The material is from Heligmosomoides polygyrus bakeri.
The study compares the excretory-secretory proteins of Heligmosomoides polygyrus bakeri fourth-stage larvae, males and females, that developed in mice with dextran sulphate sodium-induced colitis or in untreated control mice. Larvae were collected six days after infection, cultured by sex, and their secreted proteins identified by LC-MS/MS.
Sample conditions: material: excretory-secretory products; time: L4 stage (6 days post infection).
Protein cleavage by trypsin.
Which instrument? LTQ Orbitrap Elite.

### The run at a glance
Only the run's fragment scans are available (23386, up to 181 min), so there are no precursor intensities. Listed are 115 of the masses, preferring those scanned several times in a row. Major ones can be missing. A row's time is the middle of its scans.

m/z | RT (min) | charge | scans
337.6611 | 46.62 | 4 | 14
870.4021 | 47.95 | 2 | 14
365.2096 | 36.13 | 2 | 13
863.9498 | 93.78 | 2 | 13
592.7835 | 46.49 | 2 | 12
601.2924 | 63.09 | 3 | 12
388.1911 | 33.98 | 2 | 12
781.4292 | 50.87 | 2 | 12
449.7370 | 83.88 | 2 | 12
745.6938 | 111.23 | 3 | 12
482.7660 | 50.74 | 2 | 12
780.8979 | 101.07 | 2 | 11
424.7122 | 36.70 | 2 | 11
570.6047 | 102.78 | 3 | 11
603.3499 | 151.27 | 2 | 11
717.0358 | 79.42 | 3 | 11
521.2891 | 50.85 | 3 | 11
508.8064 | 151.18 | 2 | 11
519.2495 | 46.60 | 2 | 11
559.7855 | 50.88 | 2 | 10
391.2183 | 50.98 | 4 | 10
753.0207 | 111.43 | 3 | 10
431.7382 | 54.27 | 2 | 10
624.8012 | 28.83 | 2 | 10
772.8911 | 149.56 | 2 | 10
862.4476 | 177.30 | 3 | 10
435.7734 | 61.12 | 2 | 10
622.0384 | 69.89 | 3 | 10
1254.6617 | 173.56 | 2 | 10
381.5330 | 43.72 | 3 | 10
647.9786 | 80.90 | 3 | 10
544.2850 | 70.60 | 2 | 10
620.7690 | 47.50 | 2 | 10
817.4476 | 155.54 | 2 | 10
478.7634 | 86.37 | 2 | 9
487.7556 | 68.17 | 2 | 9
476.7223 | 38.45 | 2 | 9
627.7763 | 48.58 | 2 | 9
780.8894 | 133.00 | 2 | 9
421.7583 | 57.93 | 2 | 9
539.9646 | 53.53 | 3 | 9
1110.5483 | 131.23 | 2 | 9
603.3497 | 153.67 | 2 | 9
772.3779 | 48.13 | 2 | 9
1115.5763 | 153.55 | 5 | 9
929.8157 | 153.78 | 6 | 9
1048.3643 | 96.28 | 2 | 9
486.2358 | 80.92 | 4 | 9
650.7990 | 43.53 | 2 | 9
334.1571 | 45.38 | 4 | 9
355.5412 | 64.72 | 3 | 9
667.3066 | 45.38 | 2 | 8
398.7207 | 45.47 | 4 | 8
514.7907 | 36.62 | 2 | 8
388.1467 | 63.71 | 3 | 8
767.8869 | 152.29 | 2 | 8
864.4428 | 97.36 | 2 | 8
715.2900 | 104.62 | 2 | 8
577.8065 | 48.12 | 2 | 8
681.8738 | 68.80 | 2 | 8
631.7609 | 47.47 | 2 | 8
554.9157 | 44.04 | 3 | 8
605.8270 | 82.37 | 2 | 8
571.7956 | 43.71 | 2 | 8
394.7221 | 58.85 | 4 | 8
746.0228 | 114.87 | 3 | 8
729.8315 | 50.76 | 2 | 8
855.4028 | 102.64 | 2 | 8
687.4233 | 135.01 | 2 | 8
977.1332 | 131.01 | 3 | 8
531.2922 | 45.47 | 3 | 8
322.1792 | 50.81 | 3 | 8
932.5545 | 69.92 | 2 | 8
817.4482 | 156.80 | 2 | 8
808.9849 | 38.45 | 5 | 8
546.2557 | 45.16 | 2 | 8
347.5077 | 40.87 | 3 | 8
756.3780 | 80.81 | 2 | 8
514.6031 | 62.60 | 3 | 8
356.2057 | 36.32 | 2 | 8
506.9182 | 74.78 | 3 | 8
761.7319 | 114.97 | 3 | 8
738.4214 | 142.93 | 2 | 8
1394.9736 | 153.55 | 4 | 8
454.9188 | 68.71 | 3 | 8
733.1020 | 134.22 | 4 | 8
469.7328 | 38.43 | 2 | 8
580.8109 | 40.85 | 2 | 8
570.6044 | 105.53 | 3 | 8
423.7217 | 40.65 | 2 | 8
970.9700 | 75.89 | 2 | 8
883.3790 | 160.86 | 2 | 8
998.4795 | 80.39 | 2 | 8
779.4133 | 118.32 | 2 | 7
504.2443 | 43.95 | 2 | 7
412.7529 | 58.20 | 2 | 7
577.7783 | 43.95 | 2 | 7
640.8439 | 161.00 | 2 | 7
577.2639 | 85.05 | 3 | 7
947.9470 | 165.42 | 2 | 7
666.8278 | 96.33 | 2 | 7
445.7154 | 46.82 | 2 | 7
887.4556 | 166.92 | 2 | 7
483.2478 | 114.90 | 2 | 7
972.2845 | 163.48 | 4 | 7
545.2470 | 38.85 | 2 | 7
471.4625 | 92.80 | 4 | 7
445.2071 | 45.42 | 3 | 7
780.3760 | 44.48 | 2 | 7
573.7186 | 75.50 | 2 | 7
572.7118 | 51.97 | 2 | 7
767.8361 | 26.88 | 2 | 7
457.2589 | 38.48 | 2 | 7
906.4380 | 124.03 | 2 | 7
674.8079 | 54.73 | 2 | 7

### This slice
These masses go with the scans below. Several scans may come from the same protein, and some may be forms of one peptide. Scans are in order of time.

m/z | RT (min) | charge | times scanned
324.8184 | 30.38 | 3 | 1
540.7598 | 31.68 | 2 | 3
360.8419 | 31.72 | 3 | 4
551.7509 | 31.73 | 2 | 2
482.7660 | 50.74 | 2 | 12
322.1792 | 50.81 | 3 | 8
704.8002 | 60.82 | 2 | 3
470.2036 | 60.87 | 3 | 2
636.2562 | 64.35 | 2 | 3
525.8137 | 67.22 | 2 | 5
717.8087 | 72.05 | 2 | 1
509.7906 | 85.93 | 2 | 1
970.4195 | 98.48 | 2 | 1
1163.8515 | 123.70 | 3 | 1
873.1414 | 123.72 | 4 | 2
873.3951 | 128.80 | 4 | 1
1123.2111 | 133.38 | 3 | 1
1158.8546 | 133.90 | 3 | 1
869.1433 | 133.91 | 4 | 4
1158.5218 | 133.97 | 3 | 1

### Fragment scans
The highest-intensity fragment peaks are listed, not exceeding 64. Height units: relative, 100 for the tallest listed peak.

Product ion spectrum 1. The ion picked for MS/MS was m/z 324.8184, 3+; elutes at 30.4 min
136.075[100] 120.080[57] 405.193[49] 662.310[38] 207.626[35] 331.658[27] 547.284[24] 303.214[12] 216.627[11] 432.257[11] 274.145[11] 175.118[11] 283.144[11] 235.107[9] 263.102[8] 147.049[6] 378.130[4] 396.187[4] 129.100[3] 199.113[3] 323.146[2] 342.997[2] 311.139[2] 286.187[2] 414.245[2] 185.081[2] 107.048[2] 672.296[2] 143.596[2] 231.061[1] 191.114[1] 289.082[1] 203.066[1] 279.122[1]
Interpretation: YFDDEKR
Reliability: almost certain
From: Calreticulin (crt, Q0VJ74)
Ions assigned: Imm-F at 120.080, Imm-Y at 136.075, y2-NH3^2 at 143.596, y1 at 175.118, internal DD-CO at 203.066, y3-H2O^2 at 207.626, internal DD at 231.061, internal FD-CO at 235.107, internal FD at 263.102, y4^2 at 274.145, a2 at 283.144, y2-NH3 at 286.187, y2 at 303.214, b2 at 311.139, y5-NH3^2 at 323.146, y5^2 at 331.658, internal FDD at 378.130, y6-H2O^2 at 396.187, y6^2 at 405.193, y3-H2O at 414.245, y3 at 432.257, y4 at 547.284, y5 at 662.310

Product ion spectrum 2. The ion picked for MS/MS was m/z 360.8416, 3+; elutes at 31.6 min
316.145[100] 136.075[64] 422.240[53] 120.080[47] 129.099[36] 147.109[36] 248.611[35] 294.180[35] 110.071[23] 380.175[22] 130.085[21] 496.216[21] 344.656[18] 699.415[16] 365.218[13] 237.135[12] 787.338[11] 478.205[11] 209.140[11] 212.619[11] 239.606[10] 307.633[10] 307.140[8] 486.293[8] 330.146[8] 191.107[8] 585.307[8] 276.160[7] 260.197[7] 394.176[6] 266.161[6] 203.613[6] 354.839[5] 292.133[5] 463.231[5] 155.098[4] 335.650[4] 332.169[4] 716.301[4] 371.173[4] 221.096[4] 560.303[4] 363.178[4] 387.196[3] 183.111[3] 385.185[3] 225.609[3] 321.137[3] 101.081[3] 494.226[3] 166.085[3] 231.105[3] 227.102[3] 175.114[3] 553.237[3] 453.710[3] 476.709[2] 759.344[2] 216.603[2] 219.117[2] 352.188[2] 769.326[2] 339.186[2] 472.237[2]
Interpretation: HKDDYGAFK
Reliability: almost certain
From: Calreticulin (crt, Q0VJ74)
Ions assigned: Imm-H at 110.071, Imm-F at 120.080, y1-NH3 at 130.085, Imm-Y at 136.075, y3^2 at 183.111, b4-H2O^2 at 239.606, b4^2 at 248.611, b2 at 266.161, y2 at 294.180, b5-H2O^2 at 321.137, b5^2 at 330.146, parent-H2O^3 at 354.839, b3-H2O at 363.178, y3 at 365.218, b7^2 at 394.176, y4 at 422.240, b4-H2O at 478.205, b4 at 496.216, y5 at 585.307, b6 at 716.301, a7 at 759.344, b7-H2O at 769.326, b7 at 787.338

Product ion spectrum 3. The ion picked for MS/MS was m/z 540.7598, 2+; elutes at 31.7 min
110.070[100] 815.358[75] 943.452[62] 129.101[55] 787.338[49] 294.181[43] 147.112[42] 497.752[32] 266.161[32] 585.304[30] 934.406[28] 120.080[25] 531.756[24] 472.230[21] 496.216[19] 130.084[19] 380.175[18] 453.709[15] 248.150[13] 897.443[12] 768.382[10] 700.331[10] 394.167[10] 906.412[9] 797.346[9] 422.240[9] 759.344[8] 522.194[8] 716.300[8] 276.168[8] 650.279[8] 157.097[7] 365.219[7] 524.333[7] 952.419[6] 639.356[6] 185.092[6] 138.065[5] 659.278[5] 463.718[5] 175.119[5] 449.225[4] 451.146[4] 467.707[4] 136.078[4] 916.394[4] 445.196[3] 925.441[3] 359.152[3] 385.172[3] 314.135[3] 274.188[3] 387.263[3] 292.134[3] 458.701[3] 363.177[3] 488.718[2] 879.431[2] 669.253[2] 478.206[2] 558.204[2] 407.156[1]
Same neutral mass as scan 2, at another charge and at about the same time. The peaks in common include that scan's b2, b4, b6, b7, y2, y3, y4 and y5.
Interpretation: HKDDYGAFK
Reliability: almost certain
From: Calreticulin (crt, Q0VJ74)
Ions assigned: Imm-H at 110.070, Imm-F at 120.080, y1-H2O at 129.101, y1-NH3 at 130.084, Imm-Y at 136.078, y1 at 147.112, b2-H2O at 248.150, b2 at 266.161, y2-H2O at 276.168, y2 at 294.181, b3-H2O at 363.177, y3 at 365.219, internal DYGA at 407.156, y4 at 422.240, internal DDYG at 451.146, b8-H2O^2 at 458.701, y8-NH3^2 at 463.718, b8^2 at 467.707, y8^2 at 472.230, b4-H2O at 478.206, b4 at 496.216, parent-H2O^2 at 531.756, y5 at 585.304, b5 at 659.278, y6 at 700.331, b6 at 716.300, a7 at 759.344, b7 at 787.338, y7-H2O at 797.346, y7 at 815.358, a8 at 906.412, b8-H2O at 916.394, y8-H2O at 925.441, b8 at 934.406, y8 at 943.452

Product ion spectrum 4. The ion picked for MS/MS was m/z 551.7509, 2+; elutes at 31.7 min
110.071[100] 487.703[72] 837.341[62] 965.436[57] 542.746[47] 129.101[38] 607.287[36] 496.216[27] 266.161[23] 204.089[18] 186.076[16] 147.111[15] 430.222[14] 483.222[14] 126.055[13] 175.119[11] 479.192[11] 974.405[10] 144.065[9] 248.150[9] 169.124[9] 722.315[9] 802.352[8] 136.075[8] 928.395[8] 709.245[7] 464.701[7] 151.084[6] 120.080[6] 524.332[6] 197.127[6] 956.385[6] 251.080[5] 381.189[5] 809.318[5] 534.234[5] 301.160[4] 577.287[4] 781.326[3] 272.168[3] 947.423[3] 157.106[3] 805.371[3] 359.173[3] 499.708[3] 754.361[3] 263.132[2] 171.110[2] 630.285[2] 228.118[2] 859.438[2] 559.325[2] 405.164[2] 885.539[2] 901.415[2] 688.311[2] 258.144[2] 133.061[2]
Interpretation: no reliable match

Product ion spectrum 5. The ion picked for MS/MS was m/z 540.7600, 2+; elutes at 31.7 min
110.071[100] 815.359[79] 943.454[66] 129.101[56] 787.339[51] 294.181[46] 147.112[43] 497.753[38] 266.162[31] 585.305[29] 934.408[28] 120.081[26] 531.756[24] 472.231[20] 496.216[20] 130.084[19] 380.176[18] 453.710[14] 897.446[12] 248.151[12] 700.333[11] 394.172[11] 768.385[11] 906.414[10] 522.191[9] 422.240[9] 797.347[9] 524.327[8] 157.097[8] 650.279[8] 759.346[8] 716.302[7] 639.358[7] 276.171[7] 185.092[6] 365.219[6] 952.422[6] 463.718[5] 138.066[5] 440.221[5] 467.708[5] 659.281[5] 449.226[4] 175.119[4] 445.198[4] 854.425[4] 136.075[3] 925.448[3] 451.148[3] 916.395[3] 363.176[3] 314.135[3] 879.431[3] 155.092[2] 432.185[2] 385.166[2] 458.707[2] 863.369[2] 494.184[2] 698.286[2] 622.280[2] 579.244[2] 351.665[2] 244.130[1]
The same precursor as scan 3 and at about the same time. The peaks in common include that scan's y2, y3, y4, y5, y6, y7, y8 and y8^2.
Interpretation: HKDDYGAFK
Reliability: almost certain
From: Calreticulin (crt, Q0VJ74)
Ions assigned: Imm-H at 110.071, Imm-F at 120.081, y1-H2O at 129.101, y1-NH3 at 130.084, Imm-Y at 136.075, y1 at 147.112, internal KD at 244.130, b2-H2O at 248.151, b2 at 266.162, y2-H2O at 276.171, y2 at 294.181, b3-H2O at 363.176, y3 at 365.219, b7-H2O^2 at 385.166, b7^2 at 394.172, y4 at 422.240, internal DDYG at 451.148, b8-H2O^2 at 458.707, y8-NH3^2 at 463.718, b8^2 at 467.708, y8^2 at 472.231, b4 at 496.216, parent-H2O^2 at 531.756, y5 at 585.305, b5 at 659.281, b6-H2O at 698.286, y6 at 700.333, b6 at 716.302, a7 at 759.346, b7 at 787.339, y7-H2O at 797.347, y7 at 815.359, a8 at 906.414, b8-H2O at 916.395, y8-H2O at 925.448, b8 at 934.408, y8 at 943.454

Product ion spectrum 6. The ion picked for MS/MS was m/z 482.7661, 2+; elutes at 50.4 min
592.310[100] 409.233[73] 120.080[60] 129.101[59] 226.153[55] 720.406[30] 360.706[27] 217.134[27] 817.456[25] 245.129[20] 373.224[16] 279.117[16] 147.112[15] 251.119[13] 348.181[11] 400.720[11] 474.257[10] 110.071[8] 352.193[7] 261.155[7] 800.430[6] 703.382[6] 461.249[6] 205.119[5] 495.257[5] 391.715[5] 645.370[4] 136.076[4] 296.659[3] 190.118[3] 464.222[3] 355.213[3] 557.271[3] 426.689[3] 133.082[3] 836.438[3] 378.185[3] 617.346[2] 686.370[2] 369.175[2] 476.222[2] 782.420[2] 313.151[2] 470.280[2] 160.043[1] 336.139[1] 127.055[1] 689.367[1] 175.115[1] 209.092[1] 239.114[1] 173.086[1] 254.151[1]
Interpretation: FPKPFSNK
Reliability: almost certain
From: Calreticulin (crt, Q0VJ74)
Ions assigned: Imm-F at 120.080, y1-H2O at 129.101, y1 at 147.112, a2 at 217.134, b2 at 245.129, y2 at 261.155, y5^2 at 296.659, y6-NH3^2 at 352.193, b3-H2O at 355.213, y6^2 at 360.706, b3 at 373.224, y7-NH3^2 at 400.720, y7^2 at 409.233, b4 at 470.280, parent-NH3^2 at 474.257, y4 at 495.257, y5 at 592.310, b5 at 617.346, b6-H2O at 686.370, y6-NH3 at 703.382, y6 at 720.406, y7-NH3 at 800.430, y7 at 817.456

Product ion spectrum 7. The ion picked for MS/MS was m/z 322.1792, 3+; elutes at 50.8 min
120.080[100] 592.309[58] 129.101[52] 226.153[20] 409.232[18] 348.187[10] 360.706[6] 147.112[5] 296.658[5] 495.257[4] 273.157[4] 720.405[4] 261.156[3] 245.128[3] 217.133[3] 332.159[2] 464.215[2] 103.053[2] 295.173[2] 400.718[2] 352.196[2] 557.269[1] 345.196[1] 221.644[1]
Same neutral mass as scan 6, in a different charge state and at about the same time. The peaks in common include that scan's y1, y2, y4, y5, y5^2, y6, y6^2 and y7^2.
Interpretation: FPKPFSNK
Reliability: almost certain
From: Calreticulin (crt, Q0VJ74)
Ions assigned: Imm-F at 120.080, y1-H2O at 129.101, y1 at 147.112, a2 at 217.133, b2 at 245.128, y2 at 261.156, y7^3 at 273.157, y5^2 at 296.658, internal PFS at 332.159, y3 at 348.187, y6-NH3^2 at 352.196, y6^2 at 360.706, y7-NH3^2 at 400.718, y7^2 at 409.232, y4 at 495.257, y5 at 592.309, y6 at 720.405

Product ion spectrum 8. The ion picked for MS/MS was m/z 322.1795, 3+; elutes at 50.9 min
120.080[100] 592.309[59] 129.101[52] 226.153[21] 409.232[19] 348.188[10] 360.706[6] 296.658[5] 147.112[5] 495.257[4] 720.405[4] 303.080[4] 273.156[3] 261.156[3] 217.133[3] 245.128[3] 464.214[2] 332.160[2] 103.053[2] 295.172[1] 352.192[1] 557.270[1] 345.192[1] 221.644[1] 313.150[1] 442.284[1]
The same precursor as scan 7 and at about the same time. Shared peaks include that scan's y3, y4, y5, y5^2, y6, y6^2, y7^2 and y7^3.
Interpretation: FPKPFSNK
Reliability: almost certain
From: Calreticulin (crt, Q0VJ74)
Ions assigned: Imm-F at 120.080, y1-H2O at 129.101, y1 at 147.112, a2 at 217.133, internal PK at 226.153, b2 at 245.128, y2 at 261.156, y7^3 at 273.156, y5^2 at 296.658, internal PFS at 332.160, y3 at 348.188, y6-NH3^2 at 352.192, y6^2 at 360.706, y7^2 at 409.232, y4 at 495.257, y5 at 592.309, y6 at 720.405

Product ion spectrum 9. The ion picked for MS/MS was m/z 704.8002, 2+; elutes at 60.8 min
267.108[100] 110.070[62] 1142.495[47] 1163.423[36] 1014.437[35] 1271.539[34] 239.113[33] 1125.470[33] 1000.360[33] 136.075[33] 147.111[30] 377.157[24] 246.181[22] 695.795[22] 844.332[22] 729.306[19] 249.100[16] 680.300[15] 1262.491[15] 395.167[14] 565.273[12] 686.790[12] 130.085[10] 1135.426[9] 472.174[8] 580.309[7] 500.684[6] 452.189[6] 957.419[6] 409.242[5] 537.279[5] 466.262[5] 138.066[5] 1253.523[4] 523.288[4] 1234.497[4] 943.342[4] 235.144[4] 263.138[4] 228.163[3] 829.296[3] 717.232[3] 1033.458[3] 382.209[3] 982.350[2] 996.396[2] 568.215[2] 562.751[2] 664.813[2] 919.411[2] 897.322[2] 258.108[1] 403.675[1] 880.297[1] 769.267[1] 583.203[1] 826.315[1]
Interpretation: HEQGIDC[Methylthio]GGGYVK
Reliability: almost certain
From: Calreticulin (crt, Q0VJ74)
Ions assigned: Imm-H at 110.070, y1-NH3 at 130.085, Imm-Y at 136.075, y1 at 147.111, internal YV-CO at 235.144, a2 at 239.113, y2 at 246.181, b2-H2O at 249.100, internal EQ at 258.108, internal YV at 263.138, b2 at 267.108, b3-H2O at 377.157, b3 at 395.167, y3 at 409.242, b4 at 452.189, y4 at 466.262, b9^2 at 472.174, b10^2 at 500.684, y5 at 523.288, a5 at 537.279, y11-H2O^2 at 562.751, b5 at 565.273, y6 at 580.309, b6 at 680.300, parent-H2O^2 at 695.795, y7 at 729.306, y8-H2O at 826.315, b7 at 829.296, y8 at 844.332, b9 at 943.342, y9 at 957.419, b10-H2O at 982.350, b10 at 1000.360, y10 at 1014.437, y11-NH3 at 1125.470, a11 at 1135.426, y11 at 1142.495, b11 at 1163.423, a12 at 1234.497, y12-H2O at 1253.523, b12 at 1262.491, y12 at 1271.539

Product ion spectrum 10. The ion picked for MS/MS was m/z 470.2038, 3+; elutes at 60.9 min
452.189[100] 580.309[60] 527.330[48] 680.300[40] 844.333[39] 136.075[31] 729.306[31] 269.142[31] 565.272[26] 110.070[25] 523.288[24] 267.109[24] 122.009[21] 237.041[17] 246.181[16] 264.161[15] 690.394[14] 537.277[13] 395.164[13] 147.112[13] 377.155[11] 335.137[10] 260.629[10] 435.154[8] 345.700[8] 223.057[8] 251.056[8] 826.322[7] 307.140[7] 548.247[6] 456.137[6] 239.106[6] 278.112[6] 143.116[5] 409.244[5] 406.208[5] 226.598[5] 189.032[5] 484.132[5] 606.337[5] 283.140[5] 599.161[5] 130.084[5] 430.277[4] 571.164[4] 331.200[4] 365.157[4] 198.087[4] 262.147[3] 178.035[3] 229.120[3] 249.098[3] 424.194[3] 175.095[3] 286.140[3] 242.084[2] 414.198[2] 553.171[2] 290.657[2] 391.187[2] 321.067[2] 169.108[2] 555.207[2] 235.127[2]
Same neutral mass as scan 9, at another charge and at about the same time. The peaks in common include scan 9's b6, y1, y2, y3, y5, y6, y7 and y8.
Interpretation: HEQGIDC[Methylthio]GGGYVK
Reliability: almost certain
From: Calreticulin (crt, Q0VJ74)
Ions assigned: Imm-H at 110.070, y1-NH3 at 130.084, Imm-Y at 136.075, y1 at 147.112, b3^2 at 198.087, b4^2 at 226.598, internal ID at 229.120, y2 at 246.181, b2-H2O at 249.098, y5^2 at 262.147, b2 at 267.109, internal GGY at 278.112, b5^2 at 283.140, internal GID at 286.140, y6^2 at 290.657, internal C[Methylthio]GGG at 321.067, internal GGGY at 335.137, y7^2 at 365.157, b3-H2O at 377.155, b3 at 395.164, y3 at 409.244, internal QGID at 414.198, a4 at 424.194, b4 at 452.189, y5 at 523.288, a5 at 537.277, b5-NH3 at 548.247, b5 at 565.272, y6 at 580.309, b6 at 680.300, y7 at 729.306, y8-H2O at 826.322, y8 at 844.333

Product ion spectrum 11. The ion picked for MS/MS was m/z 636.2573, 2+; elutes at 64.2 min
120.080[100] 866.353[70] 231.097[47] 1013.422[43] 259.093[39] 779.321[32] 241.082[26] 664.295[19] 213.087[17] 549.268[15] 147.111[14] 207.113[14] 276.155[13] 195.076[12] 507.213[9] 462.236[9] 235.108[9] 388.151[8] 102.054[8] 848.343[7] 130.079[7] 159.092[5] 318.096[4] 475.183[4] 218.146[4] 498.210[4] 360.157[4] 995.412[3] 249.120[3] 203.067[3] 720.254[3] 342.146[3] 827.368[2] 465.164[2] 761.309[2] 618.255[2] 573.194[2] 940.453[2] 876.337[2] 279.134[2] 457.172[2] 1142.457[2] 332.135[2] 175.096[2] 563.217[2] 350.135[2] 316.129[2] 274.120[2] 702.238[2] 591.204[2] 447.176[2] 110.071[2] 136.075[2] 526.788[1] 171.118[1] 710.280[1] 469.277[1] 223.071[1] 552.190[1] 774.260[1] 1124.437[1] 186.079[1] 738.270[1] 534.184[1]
Interpretation: EEFSDDSWEK
Reliability: almost certain
From: Calreticulin (crt, Q0VJ74)
Ions assigned: a1 at 102.054, Imm-F at 120.080, y1 at 147.111, Imm-W at 159.092, internal SD at 203.067, internal FS-CO at 207.113, a2 at 231.097, internal FS at 235.108, b2-H2O at 241.082, b2 at 259.093, internal SW at 274.120, y2 at 276.155, internal WE at 316.129, internal SDD at 318.096, internal FSD at 350.135, b3-H2O at 388.151, y3 at 462.236, internal FSDD at 465.164, b4-H2O at 475.183, y8-H2O^2 at 498.210, y8^2 at 507.213, y4 at 549.268, y9-NH3^2 at 563.217, y5 at 664.295, y6-H2O at 761.309, y6 at 779.321, y7-H2O at 848.343, y7 at 866.353, y8-H2O at 995.412, y8 at 1013.422, y9 at 1142.457

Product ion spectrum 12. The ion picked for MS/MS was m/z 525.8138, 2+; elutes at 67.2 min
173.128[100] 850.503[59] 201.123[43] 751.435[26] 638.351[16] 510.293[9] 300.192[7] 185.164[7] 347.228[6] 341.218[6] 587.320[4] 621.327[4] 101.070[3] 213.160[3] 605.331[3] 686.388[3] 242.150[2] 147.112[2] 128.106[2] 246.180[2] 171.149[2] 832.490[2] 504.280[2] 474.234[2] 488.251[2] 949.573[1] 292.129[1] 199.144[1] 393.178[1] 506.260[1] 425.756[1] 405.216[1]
Interpretation: TVVIQYTVK
Reliability: almost certain
From: Calreticulin (crt, Q0VJ74)
Ions assigned: Imm-Q at 101.070, y1 at 147.112, internal VV-CO at 171.149, a2 at 173.128, internal VI-CO at 185.164, internal VV at 199.144, b2 at 201.123, internal VI at 213.160, internal IQ at 242.150, y2 at 246.180, internal QY at 292.129, b3 at 300.192, internal VIQ at 341.218, y3 at 347.228, internal QYT at 393.178, internal IQY at 405.216, y7^2 at 425.756, internal VIQY at 504.280, internal IQYT at 506.260, y4 at 510.293, y5-NH3 at 621.327, y5 at 638.351, b6-H2O at 686.388, y6 at 751.435, y7-H2O at 832.490, y7 at 850.503, y8 at 949.573

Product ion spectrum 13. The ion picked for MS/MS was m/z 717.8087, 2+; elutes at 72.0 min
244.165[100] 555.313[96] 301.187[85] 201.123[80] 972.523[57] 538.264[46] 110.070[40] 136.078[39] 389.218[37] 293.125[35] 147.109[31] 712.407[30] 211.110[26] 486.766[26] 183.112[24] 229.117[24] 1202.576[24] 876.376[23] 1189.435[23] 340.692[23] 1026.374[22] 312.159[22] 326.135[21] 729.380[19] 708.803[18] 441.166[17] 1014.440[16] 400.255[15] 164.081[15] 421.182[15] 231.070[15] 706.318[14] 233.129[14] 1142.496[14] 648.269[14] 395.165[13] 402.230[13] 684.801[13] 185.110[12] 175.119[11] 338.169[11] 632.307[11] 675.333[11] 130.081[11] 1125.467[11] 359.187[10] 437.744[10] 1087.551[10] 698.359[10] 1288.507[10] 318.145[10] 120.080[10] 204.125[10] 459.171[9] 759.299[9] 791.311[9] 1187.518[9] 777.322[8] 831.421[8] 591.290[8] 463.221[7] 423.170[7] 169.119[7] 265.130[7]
Against scan 10, this peptide measures about 26.01 Da heavier. Moved by the same mass: scan 10's b2 to 293.125, b3 to 421.182, b5 to 591.290, b6 to 706.318.
Interpretation: [Delta:H(2)C(2)]-HEQGIDC[Methylthio]GGGYVK
Reliability: more likely than not
From: Calreticulin (crt, Q0VJ74), if the peptide is right
Ions assigned: Imm-H at 110.070, Imm-Y at 136.078, b1 at 164.081, a2 at 265.130, b2 at 293.125, b3 at 421.182, b5 at 591.290, b6 at 706.318, parent-H2O^2 at 708.803, y10 at 1014.440, b10 at 1026.374, y11-NH3 at 1125.467, y11 at 1142.496, b11 at 1189.435, b12 at 1288.507

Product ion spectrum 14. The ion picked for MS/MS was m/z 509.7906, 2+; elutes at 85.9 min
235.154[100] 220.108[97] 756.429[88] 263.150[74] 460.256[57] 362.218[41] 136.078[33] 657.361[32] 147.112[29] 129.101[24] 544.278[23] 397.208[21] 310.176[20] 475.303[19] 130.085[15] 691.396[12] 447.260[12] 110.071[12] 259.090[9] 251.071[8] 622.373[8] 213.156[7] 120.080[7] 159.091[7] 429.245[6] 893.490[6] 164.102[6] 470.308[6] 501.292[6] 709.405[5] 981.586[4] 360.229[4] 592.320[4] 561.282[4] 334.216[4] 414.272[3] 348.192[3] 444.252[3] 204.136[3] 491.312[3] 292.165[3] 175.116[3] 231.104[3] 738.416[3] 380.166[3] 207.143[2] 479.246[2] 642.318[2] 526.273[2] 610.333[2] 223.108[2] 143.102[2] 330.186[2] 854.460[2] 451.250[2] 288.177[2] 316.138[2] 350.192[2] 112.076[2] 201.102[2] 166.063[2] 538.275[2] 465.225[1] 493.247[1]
Interpretation: [Delta:H(2)C(2)]-VHVIFSYK
Reliability: highly likely
From: Calreticulin (crt, Q0VJ74)
Ions assigned: Imm-H at 110.071, Imm-F at 120.080, y1-H2O at 129.101, y1-NH3 at 130.085, Imm-Y at 136.078, y1 at 147.112, a2 at 235.154, b2 at 263.150, y2-H2O at 292.165, y2 at 310.176, internal IFS at 348.192, internal VIF at 360.229, b3 at 362.218, y3 at 397.208, internal VIFS at 447.260, b4 at 475.303, y4 at 544.278, b5 at 622.373, y5 at 657.361, b6-H2O at 691.396, b6 at 709.405, y6-H2O at 738.416, y6 at 756.429, b7-H2O at 854.460, y7 at 893.490

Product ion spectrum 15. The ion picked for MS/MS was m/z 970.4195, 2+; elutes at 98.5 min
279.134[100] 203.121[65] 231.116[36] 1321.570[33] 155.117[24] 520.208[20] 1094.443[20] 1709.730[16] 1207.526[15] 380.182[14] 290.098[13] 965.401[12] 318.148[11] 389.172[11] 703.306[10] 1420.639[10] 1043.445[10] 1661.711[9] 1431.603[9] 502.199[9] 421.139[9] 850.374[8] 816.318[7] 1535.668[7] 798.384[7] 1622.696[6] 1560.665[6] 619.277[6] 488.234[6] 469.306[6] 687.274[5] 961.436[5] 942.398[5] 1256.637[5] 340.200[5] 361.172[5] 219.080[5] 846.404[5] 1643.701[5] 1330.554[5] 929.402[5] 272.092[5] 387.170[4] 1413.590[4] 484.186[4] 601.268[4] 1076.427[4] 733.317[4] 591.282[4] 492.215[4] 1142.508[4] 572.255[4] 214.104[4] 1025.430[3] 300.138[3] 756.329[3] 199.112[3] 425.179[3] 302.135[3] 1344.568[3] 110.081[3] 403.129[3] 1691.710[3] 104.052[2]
Interpretation: VMSSDVNLEDFHGETPY
Reliability: almost certain
From: Calreticulin (crt, Q0VJ74)
Ions assigned: Imm-M at 104.052, a2 at 203.121, internal MS at 219.080, b2 at 231.116, y2 at 279.134, internal SSD at 290.098, b3-H2O at 300.138, internal SDV at 302.135, b3 at 318.148, y3 at 380.182, b4-H2O at 387.170, internal MSSD at 421.139, internal HGET at 425.179, a5 at 492.215, b5-H2O at 502.199, b5 at 520.208, a6 at 591.282, b6-H2O at 601.268, b6 at 619.277, y6 at 703.306, b7 at 733.317, b8 at 846.404, y7 at 850.374, y8 at 965.401, y9-H2O at 1076.427, y9 at 1094.443, y10 at 1207.526, y11 at 1321.570, y12 at 1420.639, y13 at 1535.668, b14 at 1560.665, y14 at 1622.696, b15-H2O at 1643.701, b15 at 1661.711, y15-H2O at 1691.710, y15 at 1709.730

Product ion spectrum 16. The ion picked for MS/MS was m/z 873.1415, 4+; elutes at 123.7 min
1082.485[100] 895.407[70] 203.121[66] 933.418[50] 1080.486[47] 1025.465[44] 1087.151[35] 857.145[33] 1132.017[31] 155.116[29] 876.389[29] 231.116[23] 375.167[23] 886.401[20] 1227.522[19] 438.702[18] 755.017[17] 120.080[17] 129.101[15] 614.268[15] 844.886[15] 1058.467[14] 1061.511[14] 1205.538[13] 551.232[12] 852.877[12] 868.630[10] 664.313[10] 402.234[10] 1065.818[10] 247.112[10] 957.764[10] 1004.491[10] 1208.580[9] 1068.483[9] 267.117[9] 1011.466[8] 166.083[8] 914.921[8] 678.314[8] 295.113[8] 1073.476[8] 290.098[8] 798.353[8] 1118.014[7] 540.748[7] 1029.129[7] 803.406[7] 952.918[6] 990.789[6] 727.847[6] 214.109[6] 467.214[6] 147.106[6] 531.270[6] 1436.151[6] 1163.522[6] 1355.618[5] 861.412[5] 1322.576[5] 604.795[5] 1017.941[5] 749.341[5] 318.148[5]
Interpretation: VMSSDVNLEDFHGETPYNVM[Oxidation]FGPDIC[Methylthio]GPTKK
Reliability: highly likely
From: Calreticulin (crt, Q0VJ74)
Ions assigned: Imm-F at 120.080, y1-H2O at 129.101, a2 at 203.121, b2 at 231.116, internal SSD at 290.098, b3 at 318.148, internal PYN at 375.167, y11^2 at 604.795, y12^2 at 678.314, y13^2 at 727.847, parent-CH4SO^4 at 857.145, y16^2 at 914.921, y25^3 at 957.764, y26^3 at 990.789, y9 at 1004.491, y27^3 at 1029.129, y10 at 1061.511, y29^3 at 1087.151, y20-H2O^2 at 1118.014, y11 at 1208.580, y23^2 at 1322.576, y12 at 1355.618, y25^2 at 1436.151

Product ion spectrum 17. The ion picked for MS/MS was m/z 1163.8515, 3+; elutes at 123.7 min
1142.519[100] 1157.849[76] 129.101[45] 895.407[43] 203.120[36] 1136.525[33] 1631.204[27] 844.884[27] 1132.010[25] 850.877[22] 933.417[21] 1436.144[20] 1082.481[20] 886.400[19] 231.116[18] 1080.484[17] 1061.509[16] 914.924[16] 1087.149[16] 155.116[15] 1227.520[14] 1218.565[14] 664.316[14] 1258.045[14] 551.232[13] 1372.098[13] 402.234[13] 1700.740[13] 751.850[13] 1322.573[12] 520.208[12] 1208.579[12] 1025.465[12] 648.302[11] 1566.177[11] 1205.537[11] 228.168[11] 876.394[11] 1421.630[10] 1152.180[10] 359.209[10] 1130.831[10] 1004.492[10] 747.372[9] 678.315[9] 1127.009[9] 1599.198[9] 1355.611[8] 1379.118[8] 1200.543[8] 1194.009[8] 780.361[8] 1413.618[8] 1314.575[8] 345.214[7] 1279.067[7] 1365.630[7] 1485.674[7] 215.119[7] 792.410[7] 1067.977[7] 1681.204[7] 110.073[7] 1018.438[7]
The same neutral mass as scan 16, at another charge and at about the same time. Shared peaks include that scan's y10, y11, y12, y12^2, y16^2, y23^2, y25^2 and y29^3.
Interpretation: VMSSDVNLEDFHGETPYNVM[Oxidation]FGPDIC[Methylthio]GPTKK
Reliability: almost certain
From: Calreticulin (crt, Q0VJ74)
Ions assigned: Imm-H at 110.073, y1-H2O at 129.101, a2 at 203.120, b2 at 231.116, b5 at 520.208, y12^2 at 678.315, y7 at 792.410, y16^2 at 914.924, y9 at 1004.492, b18^2 at 1018.438, y10 at 1061.509, b19^2 at 1067.977, y29^3 at 1087.149, y20^2 at 1127.009, y30^3 at 1130.831, parent-CH4SO^3 at 1142.519, parent-H2O^3 at 1157.849, y21^2 at 1200.543, y11 at 1208.579, y22^2 at 1258.045, y23^2 at 1322.573, y12 at 1355.611, y24^2 at 1379.118, b13-H2O at 1413.618, y25^2 at 1436.144, y26^2 at 1485.674

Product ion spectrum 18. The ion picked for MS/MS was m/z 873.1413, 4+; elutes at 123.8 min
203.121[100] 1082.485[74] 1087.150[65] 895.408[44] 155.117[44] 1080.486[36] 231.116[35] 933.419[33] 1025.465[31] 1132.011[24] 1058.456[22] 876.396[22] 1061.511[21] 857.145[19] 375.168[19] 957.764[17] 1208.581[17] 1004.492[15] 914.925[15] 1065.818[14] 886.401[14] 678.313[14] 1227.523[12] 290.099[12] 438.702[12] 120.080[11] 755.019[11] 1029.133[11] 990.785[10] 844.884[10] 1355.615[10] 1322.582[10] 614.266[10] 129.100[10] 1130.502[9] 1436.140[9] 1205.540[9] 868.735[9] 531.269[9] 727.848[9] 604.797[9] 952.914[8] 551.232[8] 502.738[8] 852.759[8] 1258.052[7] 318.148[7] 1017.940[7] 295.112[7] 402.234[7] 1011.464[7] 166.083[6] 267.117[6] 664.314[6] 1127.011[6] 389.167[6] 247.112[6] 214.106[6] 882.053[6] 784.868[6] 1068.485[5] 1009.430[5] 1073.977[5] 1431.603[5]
The same precursor as scan 16 and at about the same time. Recurring here: scan 16's y13^2, y16^2, y23^2, y25^2, y25^3, y26^3, y27^3 and y29^3.
Interpretation: VMSSDVNLEDFHGETPYNVM[Oxidation]FGPDIC[Methylthio]GPTKK
Reliability: almost certain
From: Calreticulin (crt, Q0VJ74)
Ions assigned: Imm-F at 120.080, a2 at 203.121, b2 at 231.116, internal VM[Oxidation] at 247.112, internal M[Oxidation]F-CO at 267.117, internal SSD at 290.099, internal M[Oxidation]F at 295.112, b3 at 318.148, internal PYN at 375.168, internal SSDV at 389.167, y11^2 at 604.797, y12^2 at 678.313, y13^2 at 727.848, y14^2 at 784.868, parent-CH4SO^4 at 857.145, y23^3 at 882.053, y16^2 at 914.925, b17-NH3^2 at 952.914, y25^3 at 957.764, y26^3 at 990.785, y9 at 1004.492, b18-H2O^2 at 1009.430, y27^3 at 1029.133, y10 at 1061.511, y29^3 at 1087.150, y20^2 at 1127.011, y11 at 1208.581, y22^2 at 1258.052, y23^2 at 1322.582, y12 at 1355.615, y25^2 at 1436.140

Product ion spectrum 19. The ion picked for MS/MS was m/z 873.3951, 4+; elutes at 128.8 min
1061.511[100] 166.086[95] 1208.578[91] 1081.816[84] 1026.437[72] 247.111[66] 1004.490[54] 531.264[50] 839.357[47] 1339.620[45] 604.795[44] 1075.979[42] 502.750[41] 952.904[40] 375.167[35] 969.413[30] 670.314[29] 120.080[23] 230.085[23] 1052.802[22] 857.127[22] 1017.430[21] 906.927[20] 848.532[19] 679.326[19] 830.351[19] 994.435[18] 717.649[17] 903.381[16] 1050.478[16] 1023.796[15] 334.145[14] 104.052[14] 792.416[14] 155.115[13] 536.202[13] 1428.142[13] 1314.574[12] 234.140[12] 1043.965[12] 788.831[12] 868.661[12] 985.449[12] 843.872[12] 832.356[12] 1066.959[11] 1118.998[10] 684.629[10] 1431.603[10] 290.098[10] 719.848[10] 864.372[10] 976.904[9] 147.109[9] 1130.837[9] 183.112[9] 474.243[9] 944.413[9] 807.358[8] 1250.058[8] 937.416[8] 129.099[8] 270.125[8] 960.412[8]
Interpretation: VM[Oxidation]SSDVNLEDFHGETPYNVMFGPDIC[Methylthio]GPTKK isolated at M+1
Reliability: almost certain
From: Calreticulin (crt, Q0VJ74)
Ions assigned: Imm-M at 104.052, Imm-F at 120.080, b2-CH4SO at 183.112, b2 at 247.111, internal SSD at 290.098, b3 at 334.145, internal PYN at 375.167, y9^2 at 502.750, y10^2 at 531.264, b5 at 536.202, y11^2 at 604.795, y12^2 at 670.314, y6 at 679.326, y13^2 at 719.848, b14^2 at 788.831, y7 at 792.416, b15-H2O^2 at 830.351, b15^2 at 839.357, y16^2 at 906.927, b17-H2O^2 at 960.412, b17^2 at 969.413, y26^3 at 985.449, y9 at 1004.490, b18-H2O^2 at 1017.430, y27^3 at 1023.796, b18^2 at 1026.437, y19^2 at 1050.478, y28^3 at 1052.802, y10 at 1061.511, b19-H2O^2 at 1066.959, b19^2 at 1075.979, y29^3 at 1081.816, y20^2 at 1118.998, y30^3 at 1130.837, y11 at 1208.578, y22^2 at 1250.058, y23^2 at 1314.574, y12 at 1339.620, y25^2 at 1428.142

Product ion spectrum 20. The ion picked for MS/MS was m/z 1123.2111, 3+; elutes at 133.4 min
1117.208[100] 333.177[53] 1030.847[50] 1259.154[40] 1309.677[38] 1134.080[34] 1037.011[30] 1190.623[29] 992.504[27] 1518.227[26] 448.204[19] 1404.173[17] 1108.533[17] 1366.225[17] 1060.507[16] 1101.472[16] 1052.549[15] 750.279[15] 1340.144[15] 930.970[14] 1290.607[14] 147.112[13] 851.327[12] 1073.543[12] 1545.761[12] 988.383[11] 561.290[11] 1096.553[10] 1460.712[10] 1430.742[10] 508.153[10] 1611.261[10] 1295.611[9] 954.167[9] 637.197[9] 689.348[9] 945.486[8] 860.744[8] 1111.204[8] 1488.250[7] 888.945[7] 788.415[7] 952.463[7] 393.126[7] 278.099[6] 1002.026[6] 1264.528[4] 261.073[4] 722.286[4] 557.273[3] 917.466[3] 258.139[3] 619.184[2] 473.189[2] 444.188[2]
Interpretation: C[Methylthio]KDDELTHLYTLILRPDNTYEVQIDGEK
Reliability: almost certain
From: Calreticulin (crt, Q0VJ74)
Ions assigned: y1 at 147.112, b2-NH3 at 261.073, b2 at 278.099, y3 at 333.177, b3 at 393.126, y4 at 448.204, internal DDEL at 473.189, b4 at 508.153, y5 at 561.290, b5-H2O at 619.184, b5 at 637.197, y6 at 689.348, a6 at 722.286, b6 at 750.279, y7 at 788.415, b7 at 851.327, y15^2 at 888.945, y8 at 917.466, b15^2 at 930.970, y16^2 at 945.486, b8 at 988.383, y25^3 at 992.504, y17^2 at 1002.026, y26^3 at 1030.847, b17^2 at 1037.011, y18^2 at 1052.549, y27^3 at 1073.543, b9 at 1101.472, parent-H2O^3 at 1117.208, y19^2 at 1134.080, y20^2 at 1190.623, y21^2 at 1259.154, b10 at 1264.528, b21^2 at 1290.607, y11 at 1295.611, y22^2 at 1309.677, b22^2 at 1340.144, y23^2 at 1366.225, b23^2 at 1404.173, y24^2 at 1430.742, b24^2 at 1460.712, y25^2 at 1488.250, b25^2 at 1518.227, y26^2 at 1545.761, b27^2 at 1611.261

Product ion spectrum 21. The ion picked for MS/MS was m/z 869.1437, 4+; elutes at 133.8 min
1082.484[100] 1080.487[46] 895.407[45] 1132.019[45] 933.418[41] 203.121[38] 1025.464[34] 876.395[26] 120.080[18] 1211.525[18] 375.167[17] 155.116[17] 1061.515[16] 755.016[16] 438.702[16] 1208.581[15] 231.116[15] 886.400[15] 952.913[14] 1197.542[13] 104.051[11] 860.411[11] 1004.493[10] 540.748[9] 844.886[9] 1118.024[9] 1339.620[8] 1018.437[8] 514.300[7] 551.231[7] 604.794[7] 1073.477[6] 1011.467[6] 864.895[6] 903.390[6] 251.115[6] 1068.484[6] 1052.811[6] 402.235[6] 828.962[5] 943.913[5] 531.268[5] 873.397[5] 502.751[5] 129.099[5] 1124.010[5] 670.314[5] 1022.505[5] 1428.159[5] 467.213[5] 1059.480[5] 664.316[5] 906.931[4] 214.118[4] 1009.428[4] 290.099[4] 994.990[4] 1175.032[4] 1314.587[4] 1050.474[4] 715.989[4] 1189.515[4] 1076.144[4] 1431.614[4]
Against scan 17, this peptide measures about 15.99 Da lighter. Recurring here: that scan's b2, b18^2, y9, y10 and y11. Moved by the same mass, divided by the ion's charge: that scan's y12 to 1339.620, y12^2 to 670.314, y16^2 to 906.931, y23^2 to 1314.587, y25^2 to 1428.159.
Interpretation: VMSSDVNLEDFHGETPYNVMFGPDIC[Methylthio]GPTKK
Reliability: highly likely
From: Calreticulin (crt, Q0VJ74)
Ions assigned: Imm-M at 104.051, Imm-F at 120.080, a2 at 203.121, b2 at 231.116, internal SSD at 290.099, internal PYN at 375.167, y9^2 at 502.751, y10^2 at 531.268, y11^2 at 604.794, y12^2 at 670.314, parent-NH3^4 at 864.895, y16^2 at 906.931, b17-NH3^2 at 952.913, y9 at 1004.493, b18-H2O^2 at 1009.428, b18^2 at 1018.437, y19^2 at 1050.474, y28^3 at 1052.811, y10 at 1061.515, y11 at 1208.581, y23^2 at 1314.587, y12 at 1339.620, y25^2 at 1428.159, b13 at 1431.614

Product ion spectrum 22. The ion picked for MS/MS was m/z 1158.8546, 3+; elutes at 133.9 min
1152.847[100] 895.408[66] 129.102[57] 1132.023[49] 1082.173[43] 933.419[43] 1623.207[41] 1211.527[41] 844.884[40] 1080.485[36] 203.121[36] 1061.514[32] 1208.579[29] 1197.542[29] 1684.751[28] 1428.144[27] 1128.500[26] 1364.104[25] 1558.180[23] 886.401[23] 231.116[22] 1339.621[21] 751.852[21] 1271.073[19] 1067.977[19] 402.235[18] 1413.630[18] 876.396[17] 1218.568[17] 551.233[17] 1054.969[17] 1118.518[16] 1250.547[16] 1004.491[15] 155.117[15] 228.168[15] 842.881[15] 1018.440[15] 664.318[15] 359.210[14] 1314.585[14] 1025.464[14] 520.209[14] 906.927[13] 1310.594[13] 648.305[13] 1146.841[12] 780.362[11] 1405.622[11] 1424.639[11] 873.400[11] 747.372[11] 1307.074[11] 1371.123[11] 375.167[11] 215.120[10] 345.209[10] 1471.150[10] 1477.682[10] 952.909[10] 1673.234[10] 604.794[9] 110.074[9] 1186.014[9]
Interpretation: VMSSDVNLEDFHGETPYNVMFGPDIC[Methylthio]GPTKK isolated at M+1
Reliability: highly likely
From: Calreticulin (crt, Q0VJ74)
Ions assigned: y1-H2O at 129.102, a2 at 203.121, b2 at 231.116, internal PYN at 375.167, b5 at 520.209, y11^2 at 604.794, y16^2 at 906.927, b17-NH3^2 at 952.909, y9 at 1004.491, b18^2 at 1018.440, y10 at 1061.514, b19^2 at 1067.977, parent-NH3^3 at 1152.847, y11 at 1208.579, y23^2 at 1314.585, y12 at 1339.621, y24^2 at 1371.123, y25^2 at 1428.144, y26^2 at 1477.682

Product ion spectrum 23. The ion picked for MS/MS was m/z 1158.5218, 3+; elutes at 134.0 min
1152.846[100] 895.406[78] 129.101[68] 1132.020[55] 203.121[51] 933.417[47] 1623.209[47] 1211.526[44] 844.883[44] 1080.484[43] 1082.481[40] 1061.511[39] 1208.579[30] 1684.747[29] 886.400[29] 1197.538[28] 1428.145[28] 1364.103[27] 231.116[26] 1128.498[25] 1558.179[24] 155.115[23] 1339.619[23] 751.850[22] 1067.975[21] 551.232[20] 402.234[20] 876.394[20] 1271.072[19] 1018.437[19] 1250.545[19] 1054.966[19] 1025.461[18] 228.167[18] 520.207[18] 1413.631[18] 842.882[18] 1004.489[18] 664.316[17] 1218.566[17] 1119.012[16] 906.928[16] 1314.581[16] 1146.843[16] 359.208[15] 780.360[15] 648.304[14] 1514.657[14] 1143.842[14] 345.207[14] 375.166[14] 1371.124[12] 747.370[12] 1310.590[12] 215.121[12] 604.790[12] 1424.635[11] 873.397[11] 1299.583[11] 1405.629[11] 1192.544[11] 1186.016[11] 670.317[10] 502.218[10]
Same neutral mass as scan 21, at another charge and at about the same time. Recurring here: scan 21's y10, y11, y11^2, y12, y12^2, y16^2, y23^2 and y25^2.
Interpretation: VMSSDVNLEDFHGETPYNVMFGPDIC[Methylthio]GPTKK
Reliability: highly likely
From: Calreticulin (crt, Q0VJ74)
Ions assigned: y1-H2O at 129.101, a2 at 203.121, b2 at 231.116, internal PYN at 375.166, b5 at 520.207, y11^2 at 604.790, y12^2 at 670.317, y16^2 at 906.928, y9 at 1004.489, b18^2 at 1018.437, y10 at 1061.511, b19^2 at 1067.975, y20^2 at 1119.012, parent-NH3^3 at 1152.846, y21^2 at 1192.544, y11 at 1208.579, y23^2 at 1314.581, y12 at 1339.619, y24^2 at 1371.124, y25^2 at 1428.145

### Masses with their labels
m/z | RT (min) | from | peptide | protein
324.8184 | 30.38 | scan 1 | YFDDEKR | crt
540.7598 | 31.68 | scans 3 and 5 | HKDDYGAFK | crt
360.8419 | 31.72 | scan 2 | HKDDYGAFK | crt
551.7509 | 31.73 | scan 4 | unknown | -
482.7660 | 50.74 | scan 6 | FPKPFSNK | crt
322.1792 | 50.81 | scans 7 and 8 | FPKPFSNK | crt
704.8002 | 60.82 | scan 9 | HEQGIDC[Methylthio]GGGYVK | crt
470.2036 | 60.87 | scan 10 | HEQGIDC[Methylthio]GGGYVK | crt
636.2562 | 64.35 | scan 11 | EEFSDDSWEK | crt
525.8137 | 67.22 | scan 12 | TVVIQYTVK | crt
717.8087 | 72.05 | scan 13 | [Delta:H(2)C(2)]-HEQGIDC[Methylthio]GGGYVK (uncertain) | crt, if the peptide is right
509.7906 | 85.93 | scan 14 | [Delta:H(2)C(2)]-VHVIFSYK | crt
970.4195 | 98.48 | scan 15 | VMSSDVNLEDFHGETPY | crt
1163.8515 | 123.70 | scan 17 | VMSSDVNLEDFHGETPYNVM[Oxidation]FGPDIC[Methylthio]GPTKK | crt
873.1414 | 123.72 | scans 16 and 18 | VMSSDVNLEDFHGETPYNVM[Oxidation]FGPDIC[Methylthio]GPTKK | crt
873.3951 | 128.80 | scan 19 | VM[Oxidation]SSDVNLEDFHGETPYNVMFGPDIC[Methylthio]GPTKK isolated at M+1 | crt
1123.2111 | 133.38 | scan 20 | C[Methylthio]KDDELTHLYTLILRPDNTYEVQIDGEK | crt
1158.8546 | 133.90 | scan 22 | VMSSDVNLEDFHGETPYNVMFGPDIC[Methylthio]GPTKK isolated at M+1 | crt
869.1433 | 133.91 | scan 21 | VMSSDVNLEDFHGETPYNVMFGPDIC[Methylthio]GPTKK | crt
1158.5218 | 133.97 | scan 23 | VMSSDVNLEDFHGETPYNVMFGPDIC[Methylthio]GPTKK | crt

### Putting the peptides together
- Scans 1, 2, 3, 5, 6, 7, 8, 9, 10, 11, 12, 14, 15, 16, 17, 18, 19, 20, 21, 22 and 23: 10 peptides of Calreticulin (crt, Q0VJ74). These scans cover residues 22-31, 38-46, 52-58, 77-84, 87-147 and 159-186 of its 403 residues. Scan 13 may belong here too.